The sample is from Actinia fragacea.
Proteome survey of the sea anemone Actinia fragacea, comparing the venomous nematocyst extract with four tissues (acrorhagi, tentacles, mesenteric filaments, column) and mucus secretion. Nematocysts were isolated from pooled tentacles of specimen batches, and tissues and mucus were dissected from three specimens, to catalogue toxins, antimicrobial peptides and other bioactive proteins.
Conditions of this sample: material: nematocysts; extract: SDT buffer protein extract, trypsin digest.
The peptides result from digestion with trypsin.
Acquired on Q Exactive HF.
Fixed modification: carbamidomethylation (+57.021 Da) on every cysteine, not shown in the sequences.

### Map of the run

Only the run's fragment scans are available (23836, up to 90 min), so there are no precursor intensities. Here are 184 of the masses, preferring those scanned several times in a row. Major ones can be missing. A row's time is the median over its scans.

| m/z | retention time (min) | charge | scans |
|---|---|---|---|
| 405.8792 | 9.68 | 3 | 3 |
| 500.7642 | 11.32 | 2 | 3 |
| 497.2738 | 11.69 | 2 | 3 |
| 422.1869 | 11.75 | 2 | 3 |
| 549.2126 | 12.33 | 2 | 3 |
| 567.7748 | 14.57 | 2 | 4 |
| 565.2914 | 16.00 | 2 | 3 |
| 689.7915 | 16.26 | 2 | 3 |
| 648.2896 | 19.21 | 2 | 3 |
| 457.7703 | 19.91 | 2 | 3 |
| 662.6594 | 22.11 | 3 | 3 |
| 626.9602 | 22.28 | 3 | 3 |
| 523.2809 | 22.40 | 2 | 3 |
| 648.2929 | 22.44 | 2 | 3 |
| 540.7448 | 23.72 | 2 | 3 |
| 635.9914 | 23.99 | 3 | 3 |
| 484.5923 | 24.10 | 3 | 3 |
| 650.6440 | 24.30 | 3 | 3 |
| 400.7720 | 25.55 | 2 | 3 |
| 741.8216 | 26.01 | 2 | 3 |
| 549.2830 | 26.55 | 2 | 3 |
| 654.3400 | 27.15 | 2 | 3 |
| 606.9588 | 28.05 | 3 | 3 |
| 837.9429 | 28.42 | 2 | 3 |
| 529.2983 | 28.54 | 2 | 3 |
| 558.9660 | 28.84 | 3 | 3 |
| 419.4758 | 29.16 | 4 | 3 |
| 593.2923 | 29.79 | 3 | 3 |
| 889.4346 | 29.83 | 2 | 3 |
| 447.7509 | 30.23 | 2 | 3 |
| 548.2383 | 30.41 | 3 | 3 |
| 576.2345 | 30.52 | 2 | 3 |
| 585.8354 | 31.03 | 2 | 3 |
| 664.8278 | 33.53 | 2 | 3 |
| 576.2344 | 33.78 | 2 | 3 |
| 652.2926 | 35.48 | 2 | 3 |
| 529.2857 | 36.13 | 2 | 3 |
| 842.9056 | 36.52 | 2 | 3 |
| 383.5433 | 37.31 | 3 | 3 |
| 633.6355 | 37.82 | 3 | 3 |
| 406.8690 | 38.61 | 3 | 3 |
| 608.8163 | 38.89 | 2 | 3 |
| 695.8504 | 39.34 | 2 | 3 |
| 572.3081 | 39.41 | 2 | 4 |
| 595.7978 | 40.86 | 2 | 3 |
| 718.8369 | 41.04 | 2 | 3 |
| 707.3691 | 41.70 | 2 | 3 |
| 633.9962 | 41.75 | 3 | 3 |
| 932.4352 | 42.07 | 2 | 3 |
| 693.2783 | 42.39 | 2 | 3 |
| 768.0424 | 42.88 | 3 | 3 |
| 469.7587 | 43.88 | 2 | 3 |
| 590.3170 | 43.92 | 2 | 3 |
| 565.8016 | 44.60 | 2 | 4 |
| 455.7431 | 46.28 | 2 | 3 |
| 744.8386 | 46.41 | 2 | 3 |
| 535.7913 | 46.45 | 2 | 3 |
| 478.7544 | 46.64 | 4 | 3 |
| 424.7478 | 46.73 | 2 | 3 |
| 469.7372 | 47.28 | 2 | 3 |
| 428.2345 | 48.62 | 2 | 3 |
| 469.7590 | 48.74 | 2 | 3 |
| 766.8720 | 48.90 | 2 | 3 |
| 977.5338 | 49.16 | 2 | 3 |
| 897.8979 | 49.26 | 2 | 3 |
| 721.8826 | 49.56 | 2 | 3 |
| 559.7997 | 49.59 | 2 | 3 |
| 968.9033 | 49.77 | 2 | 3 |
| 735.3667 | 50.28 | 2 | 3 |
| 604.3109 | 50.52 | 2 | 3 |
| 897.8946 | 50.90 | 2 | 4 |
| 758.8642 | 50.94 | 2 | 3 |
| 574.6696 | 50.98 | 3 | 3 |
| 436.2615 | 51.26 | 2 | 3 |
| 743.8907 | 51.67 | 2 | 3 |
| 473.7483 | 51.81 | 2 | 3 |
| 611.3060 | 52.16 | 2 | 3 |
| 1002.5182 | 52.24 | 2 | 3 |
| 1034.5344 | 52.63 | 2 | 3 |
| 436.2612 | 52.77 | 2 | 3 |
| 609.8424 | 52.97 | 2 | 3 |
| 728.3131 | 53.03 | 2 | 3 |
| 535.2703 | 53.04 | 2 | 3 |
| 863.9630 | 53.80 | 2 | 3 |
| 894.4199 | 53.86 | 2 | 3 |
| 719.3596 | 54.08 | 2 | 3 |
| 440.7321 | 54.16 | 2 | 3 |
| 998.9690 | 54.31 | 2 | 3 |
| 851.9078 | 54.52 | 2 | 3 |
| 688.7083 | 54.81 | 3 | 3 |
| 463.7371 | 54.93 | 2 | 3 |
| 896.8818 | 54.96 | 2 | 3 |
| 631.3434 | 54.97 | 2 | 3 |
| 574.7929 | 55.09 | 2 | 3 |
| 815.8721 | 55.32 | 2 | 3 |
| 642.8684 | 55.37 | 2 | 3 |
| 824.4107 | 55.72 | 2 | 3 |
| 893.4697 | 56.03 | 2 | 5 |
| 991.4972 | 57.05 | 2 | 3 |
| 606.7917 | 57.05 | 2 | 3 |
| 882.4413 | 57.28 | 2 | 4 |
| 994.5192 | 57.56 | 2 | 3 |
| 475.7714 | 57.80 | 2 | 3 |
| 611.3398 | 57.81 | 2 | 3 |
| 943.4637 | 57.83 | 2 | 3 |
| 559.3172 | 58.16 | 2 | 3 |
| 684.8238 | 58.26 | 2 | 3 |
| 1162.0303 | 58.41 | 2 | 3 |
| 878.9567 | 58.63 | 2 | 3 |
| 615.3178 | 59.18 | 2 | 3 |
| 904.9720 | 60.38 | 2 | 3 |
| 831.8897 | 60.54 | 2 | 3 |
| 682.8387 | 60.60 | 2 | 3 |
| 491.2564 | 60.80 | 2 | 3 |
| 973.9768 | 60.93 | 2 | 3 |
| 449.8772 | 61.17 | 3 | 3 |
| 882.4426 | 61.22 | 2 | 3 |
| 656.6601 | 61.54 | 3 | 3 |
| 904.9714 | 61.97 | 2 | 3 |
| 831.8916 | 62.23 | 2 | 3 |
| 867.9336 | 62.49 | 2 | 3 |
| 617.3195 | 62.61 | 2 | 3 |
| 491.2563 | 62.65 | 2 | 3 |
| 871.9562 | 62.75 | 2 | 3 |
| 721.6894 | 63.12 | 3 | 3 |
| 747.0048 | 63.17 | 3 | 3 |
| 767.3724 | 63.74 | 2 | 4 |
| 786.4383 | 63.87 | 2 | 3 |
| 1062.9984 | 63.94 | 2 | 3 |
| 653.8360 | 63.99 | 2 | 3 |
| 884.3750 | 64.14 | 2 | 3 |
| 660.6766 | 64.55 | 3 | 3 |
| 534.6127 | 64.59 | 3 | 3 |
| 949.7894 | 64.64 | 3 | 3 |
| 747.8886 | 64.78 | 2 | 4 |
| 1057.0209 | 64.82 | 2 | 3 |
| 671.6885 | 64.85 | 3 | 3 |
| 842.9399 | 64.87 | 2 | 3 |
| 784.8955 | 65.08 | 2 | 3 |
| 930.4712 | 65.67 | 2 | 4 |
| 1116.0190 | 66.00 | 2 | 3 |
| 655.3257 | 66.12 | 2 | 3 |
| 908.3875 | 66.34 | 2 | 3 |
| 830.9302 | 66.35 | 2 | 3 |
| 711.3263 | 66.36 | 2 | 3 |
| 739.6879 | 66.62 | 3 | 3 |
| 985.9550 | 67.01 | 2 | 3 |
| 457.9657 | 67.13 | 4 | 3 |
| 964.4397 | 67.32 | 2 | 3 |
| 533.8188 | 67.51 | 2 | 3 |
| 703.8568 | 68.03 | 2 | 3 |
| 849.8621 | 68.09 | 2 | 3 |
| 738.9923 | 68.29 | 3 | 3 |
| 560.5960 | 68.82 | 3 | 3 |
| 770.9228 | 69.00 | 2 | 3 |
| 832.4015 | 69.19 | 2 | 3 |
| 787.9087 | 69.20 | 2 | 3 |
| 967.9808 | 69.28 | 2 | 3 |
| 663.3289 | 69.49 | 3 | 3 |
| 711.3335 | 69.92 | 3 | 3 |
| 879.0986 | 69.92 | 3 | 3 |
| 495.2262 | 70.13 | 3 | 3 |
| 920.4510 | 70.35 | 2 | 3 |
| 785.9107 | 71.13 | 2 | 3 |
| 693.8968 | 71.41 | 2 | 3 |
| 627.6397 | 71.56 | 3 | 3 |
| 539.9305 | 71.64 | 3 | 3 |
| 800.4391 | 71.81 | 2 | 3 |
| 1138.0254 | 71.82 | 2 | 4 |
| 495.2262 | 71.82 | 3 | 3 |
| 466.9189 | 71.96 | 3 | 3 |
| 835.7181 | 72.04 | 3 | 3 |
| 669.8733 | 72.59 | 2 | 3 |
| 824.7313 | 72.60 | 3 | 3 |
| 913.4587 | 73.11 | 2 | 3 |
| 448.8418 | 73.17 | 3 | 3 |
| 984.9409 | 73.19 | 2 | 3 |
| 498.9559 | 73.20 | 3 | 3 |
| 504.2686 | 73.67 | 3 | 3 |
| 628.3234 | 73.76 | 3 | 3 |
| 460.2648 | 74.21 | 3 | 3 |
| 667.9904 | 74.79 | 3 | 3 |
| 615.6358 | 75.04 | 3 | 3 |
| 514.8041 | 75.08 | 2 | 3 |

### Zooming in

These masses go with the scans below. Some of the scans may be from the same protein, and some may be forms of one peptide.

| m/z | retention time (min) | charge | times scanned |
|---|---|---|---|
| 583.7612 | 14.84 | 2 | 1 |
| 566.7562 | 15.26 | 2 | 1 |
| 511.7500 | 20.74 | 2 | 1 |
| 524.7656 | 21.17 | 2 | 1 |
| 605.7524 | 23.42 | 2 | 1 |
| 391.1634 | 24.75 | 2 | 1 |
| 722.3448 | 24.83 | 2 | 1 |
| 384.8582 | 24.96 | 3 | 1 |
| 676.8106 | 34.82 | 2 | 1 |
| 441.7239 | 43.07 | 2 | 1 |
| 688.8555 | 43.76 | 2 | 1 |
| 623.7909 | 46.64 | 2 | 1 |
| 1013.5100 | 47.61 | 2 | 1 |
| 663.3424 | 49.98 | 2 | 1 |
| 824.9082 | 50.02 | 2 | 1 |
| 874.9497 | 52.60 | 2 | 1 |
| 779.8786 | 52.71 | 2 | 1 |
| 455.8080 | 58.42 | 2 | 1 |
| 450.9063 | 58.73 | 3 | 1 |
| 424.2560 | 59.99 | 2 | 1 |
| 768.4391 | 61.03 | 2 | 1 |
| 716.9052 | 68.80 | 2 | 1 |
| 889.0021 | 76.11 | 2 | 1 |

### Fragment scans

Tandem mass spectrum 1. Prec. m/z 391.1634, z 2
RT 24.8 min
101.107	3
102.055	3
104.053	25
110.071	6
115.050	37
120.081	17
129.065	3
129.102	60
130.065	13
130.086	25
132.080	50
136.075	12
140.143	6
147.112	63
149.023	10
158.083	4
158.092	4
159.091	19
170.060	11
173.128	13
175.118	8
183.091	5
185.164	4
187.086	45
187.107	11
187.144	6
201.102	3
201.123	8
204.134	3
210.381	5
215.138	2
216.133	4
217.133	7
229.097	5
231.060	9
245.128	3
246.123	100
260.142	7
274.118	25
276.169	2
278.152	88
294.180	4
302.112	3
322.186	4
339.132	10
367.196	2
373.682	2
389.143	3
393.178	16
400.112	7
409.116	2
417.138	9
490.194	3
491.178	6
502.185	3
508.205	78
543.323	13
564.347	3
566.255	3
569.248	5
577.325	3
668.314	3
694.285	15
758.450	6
ID: no peptide assigned

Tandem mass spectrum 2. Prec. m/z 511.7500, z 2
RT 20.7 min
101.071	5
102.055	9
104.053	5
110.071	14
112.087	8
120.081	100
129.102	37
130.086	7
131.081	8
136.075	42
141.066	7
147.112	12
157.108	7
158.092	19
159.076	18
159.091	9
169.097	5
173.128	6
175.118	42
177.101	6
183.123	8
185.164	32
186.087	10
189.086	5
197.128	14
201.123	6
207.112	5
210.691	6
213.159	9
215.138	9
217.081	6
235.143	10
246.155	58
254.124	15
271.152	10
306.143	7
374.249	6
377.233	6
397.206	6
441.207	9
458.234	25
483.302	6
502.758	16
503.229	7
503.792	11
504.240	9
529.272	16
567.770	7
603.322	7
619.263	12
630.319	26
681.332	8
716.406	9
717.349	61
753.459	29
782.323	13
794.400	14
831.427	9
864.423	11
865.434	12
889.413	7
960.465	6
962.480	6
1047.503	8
ID: TGFSTAPDAR, probability 0.99
Marked peaks: imm F 120.08, y7 717.35, y2 246.16, y1 175.12, y6 630.32, y4 458.23, y1-NH3 158.09, b2 159.08, y5 529.27, y8 864.42, y4-NH3 441.21, a2 131.08, imm R-NH3 112.09, b3 306.14, p-NH3++ 503.23, y1-H2O 157.11, b2-H2O 141.07, int(AP) 169.10, int(ST) 189.09

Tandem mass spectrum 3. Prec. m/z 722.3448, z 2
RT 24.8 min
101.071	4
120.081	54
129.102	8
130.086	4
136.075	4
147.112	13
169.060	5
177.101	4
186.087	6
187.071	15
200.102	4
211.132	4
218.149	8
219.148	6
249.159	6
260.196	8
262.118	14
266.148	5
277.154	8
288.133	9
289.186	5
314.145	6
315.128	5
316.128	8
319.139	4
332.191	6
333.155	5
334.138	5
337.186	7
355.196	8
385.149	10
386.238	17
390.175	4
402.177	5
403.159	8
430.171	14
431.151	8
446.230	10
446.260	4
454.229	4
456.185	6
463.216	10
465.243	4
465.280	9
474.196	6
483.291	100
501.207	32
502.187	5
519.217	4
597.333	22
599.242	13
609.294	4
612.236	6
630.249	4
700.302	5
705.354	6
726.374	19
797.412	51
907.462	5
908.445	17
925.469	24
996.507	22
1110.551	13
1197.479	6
ID: EGFNAQAENPPAAK, probability 0.99
Marked peaks: y5 483.29, imm F 120.08, y8 797.41, b5-H2O 501.21, y9 925.47, y10 996.51, y6 597.33, y7 726.37, y4 386.24, y9-NH3 908.45, b2 187.07, int(FN) 262.12, b4-H2O 430.17, y11 1110.55, y1 147.11, b4-NH3 431.15, y2 218.15, y1-H2O 129.10, b3-H2O 316.13, int(PPAA) 337.19, int(NA) 186.09, int(NAQ) 314.15, b3 334.14, int(FNA) 333.16, y3 289.19, y9-H2O 907.46, b7-H2O 700.30, int(AEN) 315.13, b5-NH3 502.19, int(PPA) 266.15, b2-H2O 169.06, y1-NH3 130.09, b6-NH3 630.25, int(GFN) 319.14, b5 519.22, imm Q 101.07, y9-H2O++ 454.23, int(AQ) 200.10, int(GFNA) 390.18

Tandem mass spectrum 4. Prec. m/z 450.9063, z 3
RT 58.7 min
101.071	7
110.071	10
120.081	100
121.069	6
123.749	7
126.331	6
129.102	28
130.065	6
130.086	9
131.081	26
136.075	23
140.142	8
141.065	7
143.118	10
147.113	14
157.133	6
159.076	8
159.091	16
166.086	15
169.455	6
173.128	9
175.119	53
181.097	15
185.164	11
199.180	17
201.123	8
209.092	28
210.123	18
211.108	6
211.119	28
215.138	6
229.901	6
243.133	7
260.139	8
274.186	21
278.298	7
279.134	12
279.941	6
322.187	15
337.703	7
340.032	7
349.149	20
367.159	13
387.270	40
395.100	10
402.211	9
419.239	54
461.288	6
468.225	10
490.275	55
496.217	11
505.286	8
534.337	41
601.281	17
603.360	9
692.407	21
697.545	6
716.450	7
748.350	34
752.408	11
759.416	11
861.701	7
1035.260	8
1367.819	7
ID: KEDLDFIAPFR, probability 0.99
Marked peaks: imm F 120.08, y4 490.28, y3 419.24, y1 175.12, b6 748.35, y3++ 210.12, b5 601.28, y2 322.19, y3-NH3 402.21, y5 603.36

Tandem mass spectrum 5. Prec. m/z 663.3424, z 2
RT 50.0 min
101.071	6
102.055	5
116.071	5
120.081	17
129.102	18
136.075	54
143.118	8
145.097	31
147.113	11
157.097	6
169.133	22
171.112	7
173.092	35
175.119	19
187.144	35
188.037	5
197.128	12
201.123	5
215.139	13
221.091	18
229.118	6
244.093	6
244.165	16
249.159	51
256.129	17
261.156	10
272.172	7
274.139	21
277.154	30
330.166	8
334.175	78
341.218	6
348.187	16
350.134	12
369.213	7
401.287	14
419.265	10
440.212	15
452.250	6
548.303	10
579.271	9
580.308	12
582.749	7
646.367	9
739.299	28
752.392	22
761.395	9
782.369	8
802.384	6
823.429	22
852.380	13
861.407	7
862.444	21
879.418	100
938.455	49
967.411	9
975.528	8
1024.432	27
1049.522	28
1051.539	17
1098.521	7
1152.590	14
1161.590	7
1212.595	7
ID: IYGLPSDQGTFK, probability 0.98
Marked peaks: y8 879.42, b3 334.18, imm Y 136.08, a2 249.16, b2 277.15, y10 1049.52, y1-H2O 129.10, imm F 120.08, y8++ 440.21, y5 580.31, y1 147.11, y7 782.37, y8-H2O 861.41, y11 1212.60, y4 452.25, imm Q 101.07
Likely interfering peptide: TATIDAGFSLSNK (2+, m/z 662.84): b2 173.09, y2 261.16, b3 274.14, y3 348.19, y5 548.30, y7 752.39, y8 823.43, y9 938.46, y10 1051.54, y11 1152.59

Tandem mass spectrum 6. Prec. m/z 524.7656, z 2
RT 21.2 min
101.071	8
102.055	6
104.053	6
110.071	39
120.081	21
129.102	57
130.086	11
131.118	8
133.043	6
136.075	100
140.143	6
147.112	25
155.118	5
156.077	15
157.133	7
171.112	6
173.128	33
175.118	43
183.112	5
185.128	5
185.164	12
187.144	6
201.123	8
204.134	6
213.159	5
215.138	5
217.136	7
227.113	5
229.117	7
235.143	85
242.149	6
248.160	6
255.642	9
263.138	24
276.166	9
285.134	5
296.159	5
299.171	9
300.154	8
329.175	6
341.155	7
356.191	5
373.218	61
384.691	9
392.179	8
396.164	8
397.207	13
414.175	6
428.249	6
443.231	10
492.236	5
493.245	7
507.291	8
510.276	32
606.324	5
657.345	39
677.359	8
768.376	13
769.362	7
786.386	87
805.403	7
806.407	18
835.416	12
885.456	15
ID: YVEFHPTR, probability 0.99
Marked peaks: imm Y 136.08, y6 786.39, a2 235.14, y3 373.22, y1 175.12, imm H 110.07, y5 657.35, y4 510.28, b2 263.14, imm F 120.08, y7 885.46, y6-H2O 768.38, y7++ 443.23, y4++ 255.64, y2 276.17, y6-H2O++ 384.69, int(EFH-H2O) 396.16, int(VE-CO) 201.12, b3 392.18, y4-NH3 493.25, int(VE) 229.12, y6-NH3 769.36, int(EFH) 414.18, imm E 102.06, y5++ 329.18, int(FH) 285.13, y3-NH3 356.19

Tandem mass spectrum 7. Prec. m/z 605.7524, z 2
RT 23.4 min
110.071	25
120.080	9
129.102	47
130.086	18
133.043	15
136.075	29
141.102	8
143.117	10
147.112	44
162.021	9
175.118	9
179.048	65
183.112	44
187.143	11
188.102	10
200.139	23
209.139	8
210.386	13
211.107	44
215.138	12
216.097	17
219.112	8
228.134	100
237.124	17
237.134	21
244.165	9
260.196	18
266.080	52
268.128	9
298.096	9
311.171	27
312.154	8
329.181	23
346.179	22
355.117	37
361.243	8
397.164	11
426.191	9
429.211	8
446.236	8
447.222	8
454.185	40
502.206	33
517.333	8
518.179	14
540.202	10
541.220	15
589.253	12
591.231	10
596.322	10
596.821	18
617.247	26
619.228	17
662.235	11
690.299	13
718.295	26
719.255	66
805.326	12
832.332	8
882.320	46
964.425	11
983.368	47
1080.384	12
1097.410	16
ID: LNTYGCHVSC, probability 0.99
Marked peaks: b2 228.13, y6 719.26, y1 179.05, y2 266.08, y8 983.37, y7 882.32, b2-NH3 211.11, int(GCHV) 454.19, int(GCH) 355.12, y4 502.21, imm Y 136.08, b3-H2O 311.17, imm H 110.07, b3 329.18, a2 200.14, int(HV) 237.13, int(NT) 216.10, y9 1097.41, imm C(cam) 133.04, int(YGCH) 518.18, y9-NH3 1080.38, y5 662.24, int(CHV) 397.16, y9-H2O++ 540.20, int(NT-CO) 188.10, int(CH) 298.10, int(HV-CO) 209.14, b3-NH3 312.15

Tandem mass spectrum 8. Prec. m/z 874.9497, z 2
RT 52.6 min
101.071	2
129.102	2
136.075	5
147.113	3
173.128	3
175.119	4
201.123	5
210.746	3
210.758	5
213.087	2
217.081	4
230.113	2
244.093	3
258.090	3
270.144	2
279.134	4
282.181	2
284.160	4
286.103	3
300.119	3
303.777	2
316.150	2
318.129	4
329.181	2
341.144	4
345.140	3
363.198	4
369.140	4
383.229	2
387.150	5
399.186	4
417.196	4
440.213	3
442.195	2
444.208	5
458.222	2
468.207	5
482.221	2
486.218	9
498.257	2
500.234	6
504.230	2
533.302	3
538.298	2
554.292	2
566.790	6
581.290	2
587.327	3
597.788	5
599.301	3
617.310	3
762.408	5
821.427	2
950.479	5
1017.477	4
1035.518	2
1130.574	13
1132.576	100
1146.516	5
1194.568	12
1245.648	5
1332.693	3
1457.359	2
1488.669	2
ID: VTDTSIPCITQAVSTR, probability 0.99
Marked peaks: y10 1132.58, b5-H2O 486.22, y10++ 566.79, y7 762.41, b2 201.12, y11 1245.65, int(TD) 217.08, int(TDT) 318.13, y1 175.12, y3 363.20, b4 417.20, b4-H2O 399.19, b6-H2O 599.30, y12 1332.69, b6 617.31, a2 173.13, int(PC) 258.09, int(TDT-H2O) 300.12, y5 533.30, y9 1035.52, b5 504.23, imm Q 101.07, b3 316.15, int(TQ) 230.11
Likely interfering peptide: YPDQVEGCYVYLSR (2+, m/z 874.90): y4 538.30, y8 1017.48, y9 1146.52, y12 1488.67

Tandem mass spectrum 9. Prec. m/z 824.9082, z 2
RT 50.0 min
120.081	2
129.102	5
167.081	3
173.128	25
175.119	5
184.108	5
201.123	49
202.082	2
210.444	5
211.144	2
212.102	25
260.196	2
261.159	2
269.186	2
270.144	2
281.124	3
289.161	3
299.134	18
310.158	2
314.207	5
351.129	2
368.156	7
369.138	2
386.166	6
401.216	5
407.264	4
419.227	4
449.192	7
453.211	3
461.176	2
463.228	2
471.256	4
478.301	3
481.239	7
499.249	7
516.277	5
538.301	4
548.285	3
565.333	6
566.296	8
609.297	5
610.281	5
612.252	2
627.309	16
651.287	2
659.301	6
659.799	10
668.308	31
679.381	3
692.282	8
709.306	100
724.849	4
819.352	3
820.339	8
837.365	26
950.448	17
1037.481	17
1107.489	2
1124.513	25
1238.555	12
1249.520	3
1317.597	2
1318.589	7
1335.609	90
ID: SLIPNSSLQPYCNR, probability 0.99
Marked peaks: y5 709.31, y11 1335.61, b2 201.12, y11++ 668.31, y6 837.37, a2 173.13, y9 1124.51, int(PN) 212.10, int(PNS) 299.13, y8 1037.48, y7 950.45, int(PNSSLQ) 627.31, y10 1238.56, y11-NH3++ 659.80, y5-NH3 692.28, y6-NH3 820.34, y11-NH3 1318.59, int(PNSSL) 499.25, y3 449.19, int(PNSS) 386.17, y11-H2O++ 659.30, b3 314.21, int(PN-CO) 184.11, y1 175.12, y12++ 724.85, y2 289.16, int(PNS-H2O) 281.12, y9-NH3 1107.49, y11-H2O 1317.60, y4 612.25, int(IP) 211.14, int(NS) 202.08

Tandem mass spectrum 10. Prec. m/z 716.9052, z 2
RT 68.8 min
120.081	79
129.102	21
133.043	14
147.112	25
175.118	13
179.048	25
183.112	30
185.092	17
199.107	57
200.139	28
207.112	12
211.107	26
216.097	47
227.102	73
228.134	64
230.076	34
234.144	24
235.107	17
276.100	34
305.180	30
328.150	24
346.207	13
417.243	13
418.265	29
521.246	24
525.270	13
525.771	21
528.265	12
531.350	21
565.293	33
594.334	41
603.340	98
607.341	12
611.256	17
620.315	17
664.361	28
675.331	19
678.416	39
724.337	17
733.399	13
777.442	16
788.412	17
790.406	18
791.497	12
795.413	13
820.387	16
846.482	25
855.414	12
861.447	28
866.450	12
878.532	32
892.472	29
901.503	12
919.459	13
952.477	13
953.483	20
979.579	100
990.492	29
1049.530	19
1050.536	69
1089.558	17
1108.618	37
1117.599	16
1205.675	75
ID: LNPETSLFIIASK, probability 0.99
Marked peaks: y9 979.58, y11++ 603.34, imm F 120.08, y11 1205.68, int(PE) 227.10, b2 228.13, int(PE-CO) 199.11, y11-H2O++ 594.33, y6 678.42, y10 1108.62, y8 878.53, y3 305.18, y4 418.27, a2 200.14, b2-NH3 211.11, y1 147.11, int(PET) 328.15, y2 234.14, y5 531.35, y1-H2O 129.10, int(PETSLF) 675.33, y7 791.50, int(PETSL) 528.27

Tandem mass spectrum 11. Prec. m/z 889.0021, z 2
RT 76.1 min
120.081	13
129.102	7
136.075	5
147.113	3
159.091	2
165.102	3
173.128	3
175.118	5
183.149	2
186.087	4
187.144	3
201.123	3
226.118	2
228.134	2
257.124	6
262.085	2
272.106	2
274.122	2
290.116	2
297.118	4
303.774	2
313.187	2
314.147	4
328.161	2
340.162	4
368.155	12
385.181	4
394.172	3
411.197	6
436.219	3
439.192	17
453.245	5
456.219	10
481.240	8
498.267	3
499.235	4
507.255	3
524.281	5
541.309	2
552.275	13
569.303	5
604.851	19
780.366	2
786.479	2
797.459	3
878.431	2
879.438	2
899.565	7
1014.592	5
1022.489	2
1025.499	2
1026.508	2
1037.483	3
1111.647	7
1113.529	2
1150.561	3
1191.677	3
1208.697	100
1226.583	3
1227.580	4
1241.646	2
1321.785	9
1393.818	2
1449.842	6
ID: AANAGALPPDLSLINLAR, probability 0.99
Marked peaks: y11 1208.70, y11++ 604.85, b6-NH3 439.19, b7-NH3 552.28, b5-NH3 368.16, b6 456.22, y12 1321.79, y8 899.57, y10 1111.65, y14 1449.84, b3 257.12, y9 1014.59, b7 569.30, y1 175.12, int(ANAG) 314.15, b5 385.18, int(AN) 186.09, int(LS) 201.12, int(LS-CO) 173.13, y11-NH3 1191.68, b10 M+1 879.44, b4 328.16, b10 878.43, a7 541.31, int(IN) 228.13, int(AGAL) 313.19, y7 786.48

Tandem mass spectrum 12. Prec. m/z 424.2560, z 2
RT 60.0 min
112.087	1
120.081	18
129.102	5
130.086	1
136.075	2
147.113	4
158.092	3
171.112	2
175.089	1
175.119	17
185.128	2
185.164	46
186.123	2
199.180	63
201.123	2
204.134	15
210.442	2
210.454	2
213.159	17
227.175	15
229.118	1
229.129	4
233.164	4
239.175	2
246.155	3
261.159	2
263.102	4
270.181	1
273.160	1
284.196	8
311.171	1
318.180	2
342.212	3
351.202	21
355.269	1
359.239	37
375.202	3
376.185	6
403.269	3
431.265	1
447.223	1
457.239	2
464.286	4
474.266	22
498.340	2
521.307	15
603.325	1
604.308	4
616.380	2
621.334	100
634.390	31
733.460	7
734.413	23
ID: LLFDLAR, probability 0.99
Marked peaks: y5 621.33, a2 199.18, y3 359.24, y6 734.41, y4 474.27, imm F 120.08, y1 175.12, b2 227.18, int(LFD) 376.19, y2-NH3 229.13, int(FD) 263.10, int(LF-CO) 233.16, y5-NH3 604.31, y3-NH3 342.21, y1-NH3 158.09, y2 246.16, int(LF) 261.16, y4-NH3 457.24, int(DL-CO) 201.12, int(LA) 185.13, imm R-NH3 112.09, int(FDLA) 447.22, y5++ 311.17, y5-H2O 603.33, int(DL) 229.12
Likely interfering peptide: IVIGLFGK (2+, m/z 423.78): y1 147.11, y2 204.13, b2 213.16, y3 351.20, y4 464.29, y5 521.31, y6 634.39, y7 733.46

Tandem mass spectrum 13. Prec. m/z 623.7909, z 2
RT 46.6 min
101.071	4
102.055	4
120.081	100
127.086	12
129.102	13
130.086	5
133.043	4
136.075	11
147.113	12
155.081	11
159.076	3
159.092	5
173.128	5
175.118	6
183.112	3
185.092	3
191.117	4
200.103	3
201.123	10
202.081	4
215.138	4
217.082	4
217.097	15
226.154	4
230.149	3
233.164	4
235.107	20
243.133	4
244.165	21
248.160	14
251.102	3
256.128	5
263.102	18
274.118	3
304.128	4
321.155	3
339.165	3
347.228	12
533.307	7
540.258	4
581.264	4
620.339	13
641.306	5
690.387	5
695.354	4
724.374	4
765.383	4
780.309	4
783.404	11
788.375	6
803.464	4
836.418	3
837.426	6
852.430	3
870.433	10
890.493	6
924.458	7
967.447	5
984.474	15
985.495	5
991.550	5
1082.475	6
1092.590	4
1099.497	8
ID: FDNSYSWVTK, probability 0.99
Marked peaks: imm F 120.08, a2 235.11, b2 263.10, y8 984.47, y2 248.16, y1-H2O 129.10, y5 620.34, y1 147.11, y3 347.23, y6 783.40, imm Y 136.08, y7 870.43, int(VT) 201.12, y9 1099.50, y4 533.31, y1-NH3 130.09, y8-NH3 967.45, imm W 159.09, int(VT-CO) 173.13, int(NS) 202.08, int(SW) 274.12, int(SY) 251.10, y2-H2O 230.15, int(VT-H2O) 183.11, y7-H2O 852.43
Likely interfering peptide: GPTTSLTMTIPK (2+, m/z 623.84): b2 155.08, y2 244.17, b3 256.13, y6 690.39, y7 803.46, y8 890.49, y9 991.55, y10 1092.59

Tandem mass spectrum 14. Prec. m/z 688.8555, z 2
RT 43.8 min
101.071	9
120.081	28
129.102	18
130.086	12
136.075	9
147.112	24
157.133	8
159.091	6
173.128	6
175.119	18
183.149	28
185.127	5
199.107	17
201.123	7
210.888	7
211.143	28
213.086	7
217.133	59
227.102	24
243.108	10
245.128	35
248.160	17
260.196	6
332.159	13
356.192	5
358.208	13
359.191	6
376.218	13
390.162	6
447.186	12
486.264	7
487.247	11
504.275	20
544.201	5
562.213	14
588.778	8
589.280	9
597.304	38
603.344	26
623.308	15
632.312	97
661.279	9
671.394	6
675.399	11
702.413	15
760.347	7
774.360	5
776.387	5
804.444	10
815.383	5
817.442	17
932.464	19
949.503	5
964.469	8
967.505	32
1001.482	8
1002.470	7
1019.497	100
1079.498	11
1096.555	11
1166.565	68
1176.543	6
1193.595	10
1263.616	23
ID: IPFSDDVVQQTK, probability 0.99
Marked peaks: y9 1019.50, y11++ 632.31, y10 1166.57, int(PF-CO) 217.13, int(PF) 245.13, imm F 120.08, b2 211.14, a2 183.15, y5 603.34, y1 147.11, y11 1263.62, y4 504.28, y8 932.46, y1-H2O 129.10, y2 248.16, y7 817.44, y11-H2O++ 623.31, y6 702.41, int(PFSDD) 562.21, y3 376.22, b3 358.21, int(PFS) 332.16, int(PFSD) 447.19, y1-NH3 130.09, y4-NH3 487.25, imm Q 101.07, int(PFSDDV) 661.28, b9 1001.48, y4-H2O 486.26, y9-NH3 1002.47, y3-NH3 359.19, int(VQQ) 356.19, b7 774.36

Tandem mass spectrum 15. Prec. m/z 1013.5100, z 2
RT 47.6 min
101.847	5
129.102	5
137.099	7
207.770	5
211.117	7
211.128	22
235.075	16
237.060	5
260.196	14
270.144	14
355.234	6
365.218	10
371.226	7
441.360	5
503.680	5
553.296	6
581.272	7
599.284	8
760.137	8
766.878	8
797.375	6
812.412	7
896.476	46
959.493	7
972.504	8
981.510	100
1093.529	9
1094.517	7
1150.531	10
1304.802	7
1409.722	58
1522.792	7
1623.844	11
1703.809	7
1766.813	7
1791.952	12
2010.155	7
ID: no confident match

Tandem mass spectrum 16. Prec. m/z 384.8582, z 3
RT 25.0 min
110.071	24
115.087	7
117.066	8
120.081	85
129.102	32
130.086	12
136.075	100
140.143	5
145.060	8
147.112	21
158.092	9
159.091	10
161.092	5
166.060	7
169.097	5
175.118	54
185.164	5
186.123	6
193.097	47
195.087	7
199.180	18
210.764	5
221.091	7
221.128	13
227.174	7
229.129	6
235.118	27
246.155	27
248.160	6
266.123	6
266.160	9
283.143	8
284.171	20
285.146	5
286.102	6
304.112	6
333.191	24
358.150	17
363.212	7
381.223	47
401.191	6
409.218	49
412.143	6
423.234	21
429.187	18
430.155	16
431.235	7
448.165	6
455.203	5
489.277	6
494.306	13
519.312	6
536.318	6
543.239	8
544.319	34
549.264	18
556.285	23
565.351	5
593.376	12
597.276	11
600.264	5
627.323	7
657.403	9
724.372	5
ID: YGHAPAFYAR, probability 0.99
Marked peaks: imm Y 136.08, imm F 120.08, y1 175.12, y3 409.22, a2 193.10, y2 246.16, imm H 110.07, y4 556.29, b4 429.19, b3 358.15, b6 597.28, y1-NH3 158.09, int(GH) 195.09, y5 627.32, b2 221.09, y2-NH3 229.13, a4 401.19, int(GHA) 266.12, y6 724.37, int(AP) 169.10
Likely interfering peptide: SGTSDIVLPHK (3+, m/z 385.21): b2 145.06, y1 147.11, y2 284.17, y3 381.22, b5 448.17, y4 494.31, y5 593.38

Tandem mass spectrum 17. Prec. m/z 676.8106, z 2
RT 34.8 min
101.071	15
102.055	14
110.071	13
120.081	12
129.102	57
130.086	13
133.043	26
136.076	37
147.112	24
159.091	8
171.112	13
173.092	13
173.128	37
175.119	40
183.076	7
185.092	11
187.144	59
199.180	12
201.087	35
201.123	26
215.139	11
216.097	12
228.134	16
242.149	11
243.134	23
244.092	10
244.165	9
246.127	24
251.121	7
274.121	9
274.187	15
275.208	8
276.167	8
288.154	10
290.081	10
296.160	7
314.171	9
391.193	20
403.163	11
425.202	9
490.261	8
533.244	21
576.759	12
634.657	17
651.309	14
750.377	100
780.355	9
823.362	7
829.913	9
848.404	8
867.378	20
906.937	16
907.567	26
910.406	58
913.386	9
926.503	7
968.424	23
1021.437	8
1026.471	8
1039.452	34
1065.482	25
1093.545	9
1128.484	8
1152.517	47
ID: EALECPYVSER, probability 0.99
Marked peaks: y6 750.38, y7 910.41, y1 175.12, imm Y 136.08, b2 201.09, y8 1039.45, imm C(cam) 133.04, y3 391.19, a1 102.06, a2 173.09, int(LEC) 403.16, b4-H2O 425.20, b3 314.17, y4 490.26, y8-H2O 1021.44, b3-H2O 296.16, b2-H2O 183.08

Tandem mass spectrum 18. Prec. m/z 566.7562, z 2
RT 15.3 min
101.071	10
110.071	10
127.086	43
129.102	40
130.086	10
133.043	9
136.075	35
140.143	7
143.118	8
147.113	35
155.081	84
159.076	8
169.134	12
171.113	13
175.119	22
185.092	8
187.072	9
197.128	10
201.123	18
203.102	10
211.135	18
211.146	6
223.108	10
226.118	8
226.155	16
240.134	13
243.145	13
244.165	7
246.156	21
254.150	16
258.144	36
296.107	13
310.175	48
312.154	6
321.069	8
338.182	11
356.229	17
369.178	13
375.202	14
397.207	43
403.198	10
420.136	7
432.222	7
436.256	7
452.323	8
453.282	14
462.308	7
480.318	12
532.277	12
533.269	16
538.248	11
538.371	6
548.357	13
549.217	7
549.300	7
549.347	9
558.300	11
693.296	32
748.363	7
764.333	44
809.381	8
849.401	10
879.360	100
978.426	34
ID: GPVDACTGEAR, probability 0.99
Marked peaks: y8 879.36, b2 155.08, y7 764.33, a2 127.09, y9 978.43, y6 693.30, y1 175.12, y2 246.16, a3 226.16, y5 533.27, b3 254.15, y3 375.20, b4 369.18, int(PV-CO) 169.13, y10++ 538.25, int(PV) 197.13, int(DA) 187.07, imm C(cam) 133.04, int(TG) 159.08, y4 432.22, int(PVD) 312.15

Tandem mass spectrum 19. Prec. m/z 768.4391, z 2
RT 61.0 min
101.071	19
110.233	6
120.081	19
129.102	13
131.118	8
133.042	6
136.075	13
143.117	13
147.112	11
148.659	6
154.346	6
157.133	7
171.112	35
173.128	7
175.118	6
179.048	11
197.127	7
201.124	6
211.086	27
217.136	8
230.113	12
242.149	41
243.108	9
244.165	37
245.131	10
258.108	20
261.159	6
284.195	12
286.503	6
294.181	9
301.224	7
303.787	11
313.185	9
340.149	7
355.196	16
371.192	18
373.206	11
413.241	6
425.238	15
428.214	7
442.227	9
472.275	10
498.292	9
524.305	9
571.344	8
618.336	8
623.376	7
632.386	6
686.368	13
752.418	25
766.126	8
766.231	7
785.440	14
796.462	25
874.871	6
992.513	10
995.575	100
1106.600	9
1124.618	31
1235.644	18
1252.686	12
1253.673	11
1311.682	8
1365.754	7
ID: VAIQEPLVDVVEPK, probability 0.99
Marked peaks: y9 995.58, int(IQ) 242.15, y2 244.17, b2 171.11, y10 1124.62, int(QE) 258.11, imm Q 101.07, y11-NH3 1235.64, int(IQE) 371.19, y3-H2O 355.20, int(PLVD) 425.24, y7 785.44, y1-H2O 129.10, a2 143.12, y6 686.37, b3 284.20, int(QE-CO) 230.11, y11 1252.69, y3 373.21, y1 147.11, y4 472.28, y10-H2O 1106.60, int(AIQE) 442.23, int(PLVDV) 524.31, y9++ 498.29, int(AIQ) 313.19, y5 571.34, int(PLVDVV) 623.38, y12 1365.75, int(VDVV) 413.24

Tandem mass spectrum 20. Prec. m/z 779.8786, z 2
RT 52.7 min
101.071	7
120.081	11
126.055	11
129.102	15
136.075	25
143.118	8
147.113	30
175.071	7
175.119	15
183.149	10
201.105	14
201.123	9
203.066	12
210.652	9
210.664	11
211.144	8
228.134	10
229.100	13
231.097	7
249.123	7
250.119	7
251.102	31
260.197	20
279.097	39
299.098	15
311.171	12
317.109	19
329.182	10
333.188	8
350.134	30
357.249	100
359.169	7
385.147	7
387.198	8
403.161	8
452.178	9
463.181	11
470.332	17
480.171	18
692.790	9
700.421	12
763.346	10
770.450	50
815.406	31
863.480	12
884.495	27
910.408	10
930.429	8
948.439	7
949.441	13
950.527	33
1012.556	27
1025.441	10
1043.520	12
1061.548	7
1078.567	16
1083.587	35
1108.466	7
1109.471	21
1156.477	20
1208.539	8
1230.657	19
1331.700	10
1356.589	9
ID: DSNYQSYTEIPLK picked at isotope +1, probability 0.99
Marked peaks: y3 357.25, y8 950.53, y1 147.11, imm Y 136.08, y2 260.20, b3 317.11, b4 480.17, y4 470.33, y9 1078.57, y1-H2O 129.10, b3-H2O 299.10, y6 700.42, y7 863.48, b2 203.07, a4 452.18, imm Q 101.07, y9-NH3 1061.55, a2 175.07

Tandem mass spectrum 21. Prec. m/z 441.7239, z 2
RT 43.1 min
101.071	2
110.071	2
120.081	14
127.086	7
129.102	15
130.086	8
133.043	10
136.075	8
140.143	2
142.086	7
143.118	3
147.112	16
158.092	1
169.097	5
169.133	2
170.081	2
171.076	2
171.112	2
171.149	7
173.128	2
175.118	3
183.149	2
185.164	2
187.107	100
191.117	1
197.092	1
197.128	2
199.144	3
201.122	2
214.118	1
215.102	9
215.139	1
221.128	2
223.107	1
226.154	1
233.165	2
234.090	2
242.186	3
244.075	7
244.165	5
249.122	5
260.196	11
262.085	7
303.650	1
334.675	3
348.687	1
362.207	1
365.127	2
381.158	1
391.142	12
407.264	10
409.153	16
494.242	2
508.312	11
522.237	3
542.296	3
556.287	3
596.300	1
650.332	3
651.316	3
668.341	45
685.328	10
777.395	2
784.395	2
ID: DVCTFLK, probability 0.99
Marked peaks: a2 187.11, y5 668.34, y1 147.11, int(CTF) 409.15, y1-H2O 129.10, imm F 120.08, int(CTF-H2O) 391.14, y2 260.20, y4 508.31, imm C(cam) 133.04, y3 407.26, b2 215.10, y1-NH3 130.09, int(CT) 262.09, int(CT-H2O) 244.08, int(TF) 249.12, y5-H2O 650.33, y5-NH3 651.32, int(CTFL) 522.24, y5++ 334.68, y2-H2O 242.19, int(TF-CO) 221.13, int(CT-CO) 234.09, b2-H2O 197.09, int(TFL) 362.21

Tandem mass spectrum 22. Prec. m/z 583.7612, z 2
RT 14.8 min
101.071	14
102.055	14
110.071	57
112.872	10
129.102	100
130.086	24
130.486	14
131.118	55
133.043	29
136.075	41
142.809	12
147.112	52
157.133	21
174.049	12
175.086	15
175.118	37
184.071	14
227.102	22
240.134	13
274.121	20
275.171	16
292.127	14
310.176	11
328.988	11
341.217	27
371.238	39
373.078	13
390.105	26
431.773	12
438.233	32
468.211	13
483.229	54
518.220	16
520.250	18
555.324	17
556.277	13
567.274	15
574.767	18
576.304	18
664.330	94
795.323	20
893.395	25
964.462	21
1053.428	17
ID: ICNDPEYQK, probability 0.99
Marked peaks: y1-H2O 129.10, y5 664.33, y1 147.11, imm Y 136.08, y3 438.23, imm C(cam) 133.04, int(CND) 390.11, y7 893.40, y1-NH3 130.09, b2 274.12, y8 1053.43, int(PEYQ) 518.22, y2 275.17, y4 567.27, imm Q 101.07, imm E 102.06

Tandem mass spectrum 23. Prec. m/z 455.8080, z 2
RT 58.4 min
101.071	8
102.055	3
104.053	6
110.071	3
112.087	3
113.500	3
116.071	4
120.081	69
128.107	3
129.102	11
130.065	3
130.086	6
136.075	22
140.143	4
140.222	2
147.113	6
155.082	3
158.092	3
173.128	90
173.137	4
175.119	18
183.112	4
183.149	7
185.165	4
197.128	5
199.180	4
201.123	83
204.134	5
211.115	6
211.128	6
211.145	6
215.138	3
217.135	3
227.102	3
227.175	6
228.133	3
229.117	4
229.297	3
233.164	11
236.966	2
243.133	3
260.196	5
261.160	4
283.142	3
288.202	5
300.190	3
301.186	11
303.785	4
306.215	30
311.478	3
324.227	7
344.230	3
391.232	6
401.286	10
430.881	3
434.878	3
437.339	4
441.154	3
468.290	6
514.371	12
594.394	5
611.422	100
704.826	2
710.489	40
ID: TVVPLLLR, probability 0.99
Marked peaks: y5 611.42, a2 173.13, b2 201.12, y6 710.49, y5++ 306.22, y1 175.12, y4 514.37, y3 401.29, int(PLL) 324.23, int(PL-CO) 183.15, int(LL) 227.18, int(PL) 211.15, int(VP) 197.13, y5-NH3 594.39, y2 288.20, int(LL-CO) 199.18, b2-H2O 183.11, b3 300.19, y1-NH3 158.09, imm R-NH3 112.09

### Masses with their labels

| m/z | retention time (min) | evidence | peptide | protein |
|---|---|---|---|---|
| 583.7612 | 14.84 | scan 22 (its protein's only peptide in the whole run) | ICNDPEYQK | 5'-nucleotidase domain-containing protein 3-like (A0A6P8HI98) (rests on one peptide) |
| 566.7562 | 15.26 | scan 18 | GPVDACTGEAR | Plexin-A4-like (A0A6P8IDP2) |
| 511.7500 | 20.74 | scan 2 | TGFSTAPDAR | type I protein arginine methyltransferase (A0A6P8I9K1) |
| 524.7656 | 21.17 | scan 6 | YVEFHPTR | N-acetylgalactosamine kinase-like (A0A6P8HWA6) |
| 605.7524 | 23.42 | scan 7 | LNTYGCHVSC | lysozyme (A0A6P8HMR8) |
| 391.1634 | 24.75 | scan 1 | unlabelled | - |
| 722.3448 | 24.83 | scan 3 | EGFNAQAENPPAAK | Uncharacterized skeletal organic matrix protein 5-like (A0A6P8IS24) |
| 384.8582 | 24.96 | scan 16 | YGHAPAFYAR | N-acetylgalactosamine kinase-like (A0A6P8HWA6) |
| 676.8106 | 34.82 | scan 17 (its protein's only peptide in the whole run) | EALECPYVSER | Protein FAN-like (A0A6P8I7L7) (rests on one peptide) |
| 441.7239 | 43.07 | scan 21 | DVCTFLK | Cytochrome c1, heme protein, mitochondrial (A0A6P8HN16) |
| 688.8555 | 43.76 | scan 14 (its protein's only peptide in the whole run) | IPFSDDVVQQTK | Uncharacterized protein LOC116288082 (A0A6P8H5D8) (rests on one peptide) |
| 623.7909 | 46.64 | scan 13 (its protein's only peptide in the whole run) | FDNSYSWVTK | SEC14-like protein 2 (A0A6P8H2X2) (rests on one peptide) |
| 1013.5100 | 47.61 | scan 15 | unlabelled | - |
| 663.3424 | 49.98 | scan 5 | IYGLPSDQGTFK | Phosphoinositide phospholipase C (A0A6P8JC04) |
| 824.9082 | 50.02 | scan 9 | SLIPNSSLQPYCNR | Uncharacterized skeletal organic matrix protein 5-like (A0A6P8IS24) |
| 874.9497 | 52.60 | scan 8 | VTDTSIPCITQAVSTR | Plexin-A4-like (A0A6P8IDP2) |
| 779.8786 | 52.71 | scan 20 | DSNYQSYTEIPLK picked at isotope +1 | Plexin-A4-like (A0A6P8IDP2) |
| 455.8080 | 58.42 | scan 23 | TVVPLLLR | Uncharacterized protein LOC116288218 (A0A6P8H609) |
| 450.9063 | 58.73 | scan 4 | KEDLDFIAPFR | type I protein arginine methyltransferase (A0A6P8I9K1) |
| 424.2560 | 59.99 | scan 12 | LLFDLAR | Glucose-6-phosphate isomerase (A0A6P8HIW4) |
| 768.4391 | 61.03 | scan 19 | VAIQEPLVDVVEPK | type I protein arginine methyltransferase (A0A6P8I9K1) |
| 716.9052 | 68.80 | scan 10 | LNPETSLFIIASK | Glucose-6-phosphate isomerase (A0A6P8HIW4) |
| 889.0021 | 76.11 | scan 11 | AANAGALPPDLSLINLAR | Cytochrome c1, heme protein, mitochondrial (A0A6P8HN16) |

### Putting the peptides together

- Scans 2, 4 and 19: 3 peptides of type I protein arginine methyltransferase (LOC116297271, A0A6P8I9K1, Actinia tenebrosa). These scans cover residues 241-254, 273-283 and 310-319 of its 382 residues.
- Scans 3 and 9: 2 peptides of Uncharacterized skeletal organic matrix protein 5-like (LOC116303606, A0A6P8IS24, Actinia tenebrosa). These scans cover residues 108-135 of its 198 residues.
- Scans 6 and 16: 2 peptides of N-acetylgalactosamine kinase-like (LOC116295842, A0A6P8HWA6, Actinia tenebrosa). These scans cover residues 50-59 and 224-231 of its 479 residues.
- Scans 8, 18 and 20: 3 peptides of Plexin-A4-like (LOC116299887, A0A6P8IDP2, Actinia tenebrosa). These scans cover residues 267-279, 976-991 and 1460-1470 of its 1866 residues.
- Scans 10 and 12: 2 peptides of Glucose-6-phosphate isomerase (LOC116289815, A0A6P8HIW4, Actinia tenebrosa). These scans cover residues 79-85 and 211-223 of its 565 residues.
- Scans 11 and 21: 2 peptides of Cytochrome c1, heme protein, mitochondrial (LOC116293115, A0A6P8HN16, Actinia tenebrosa). These scans cover residues 168-185 and 250-256 of its 308 residues.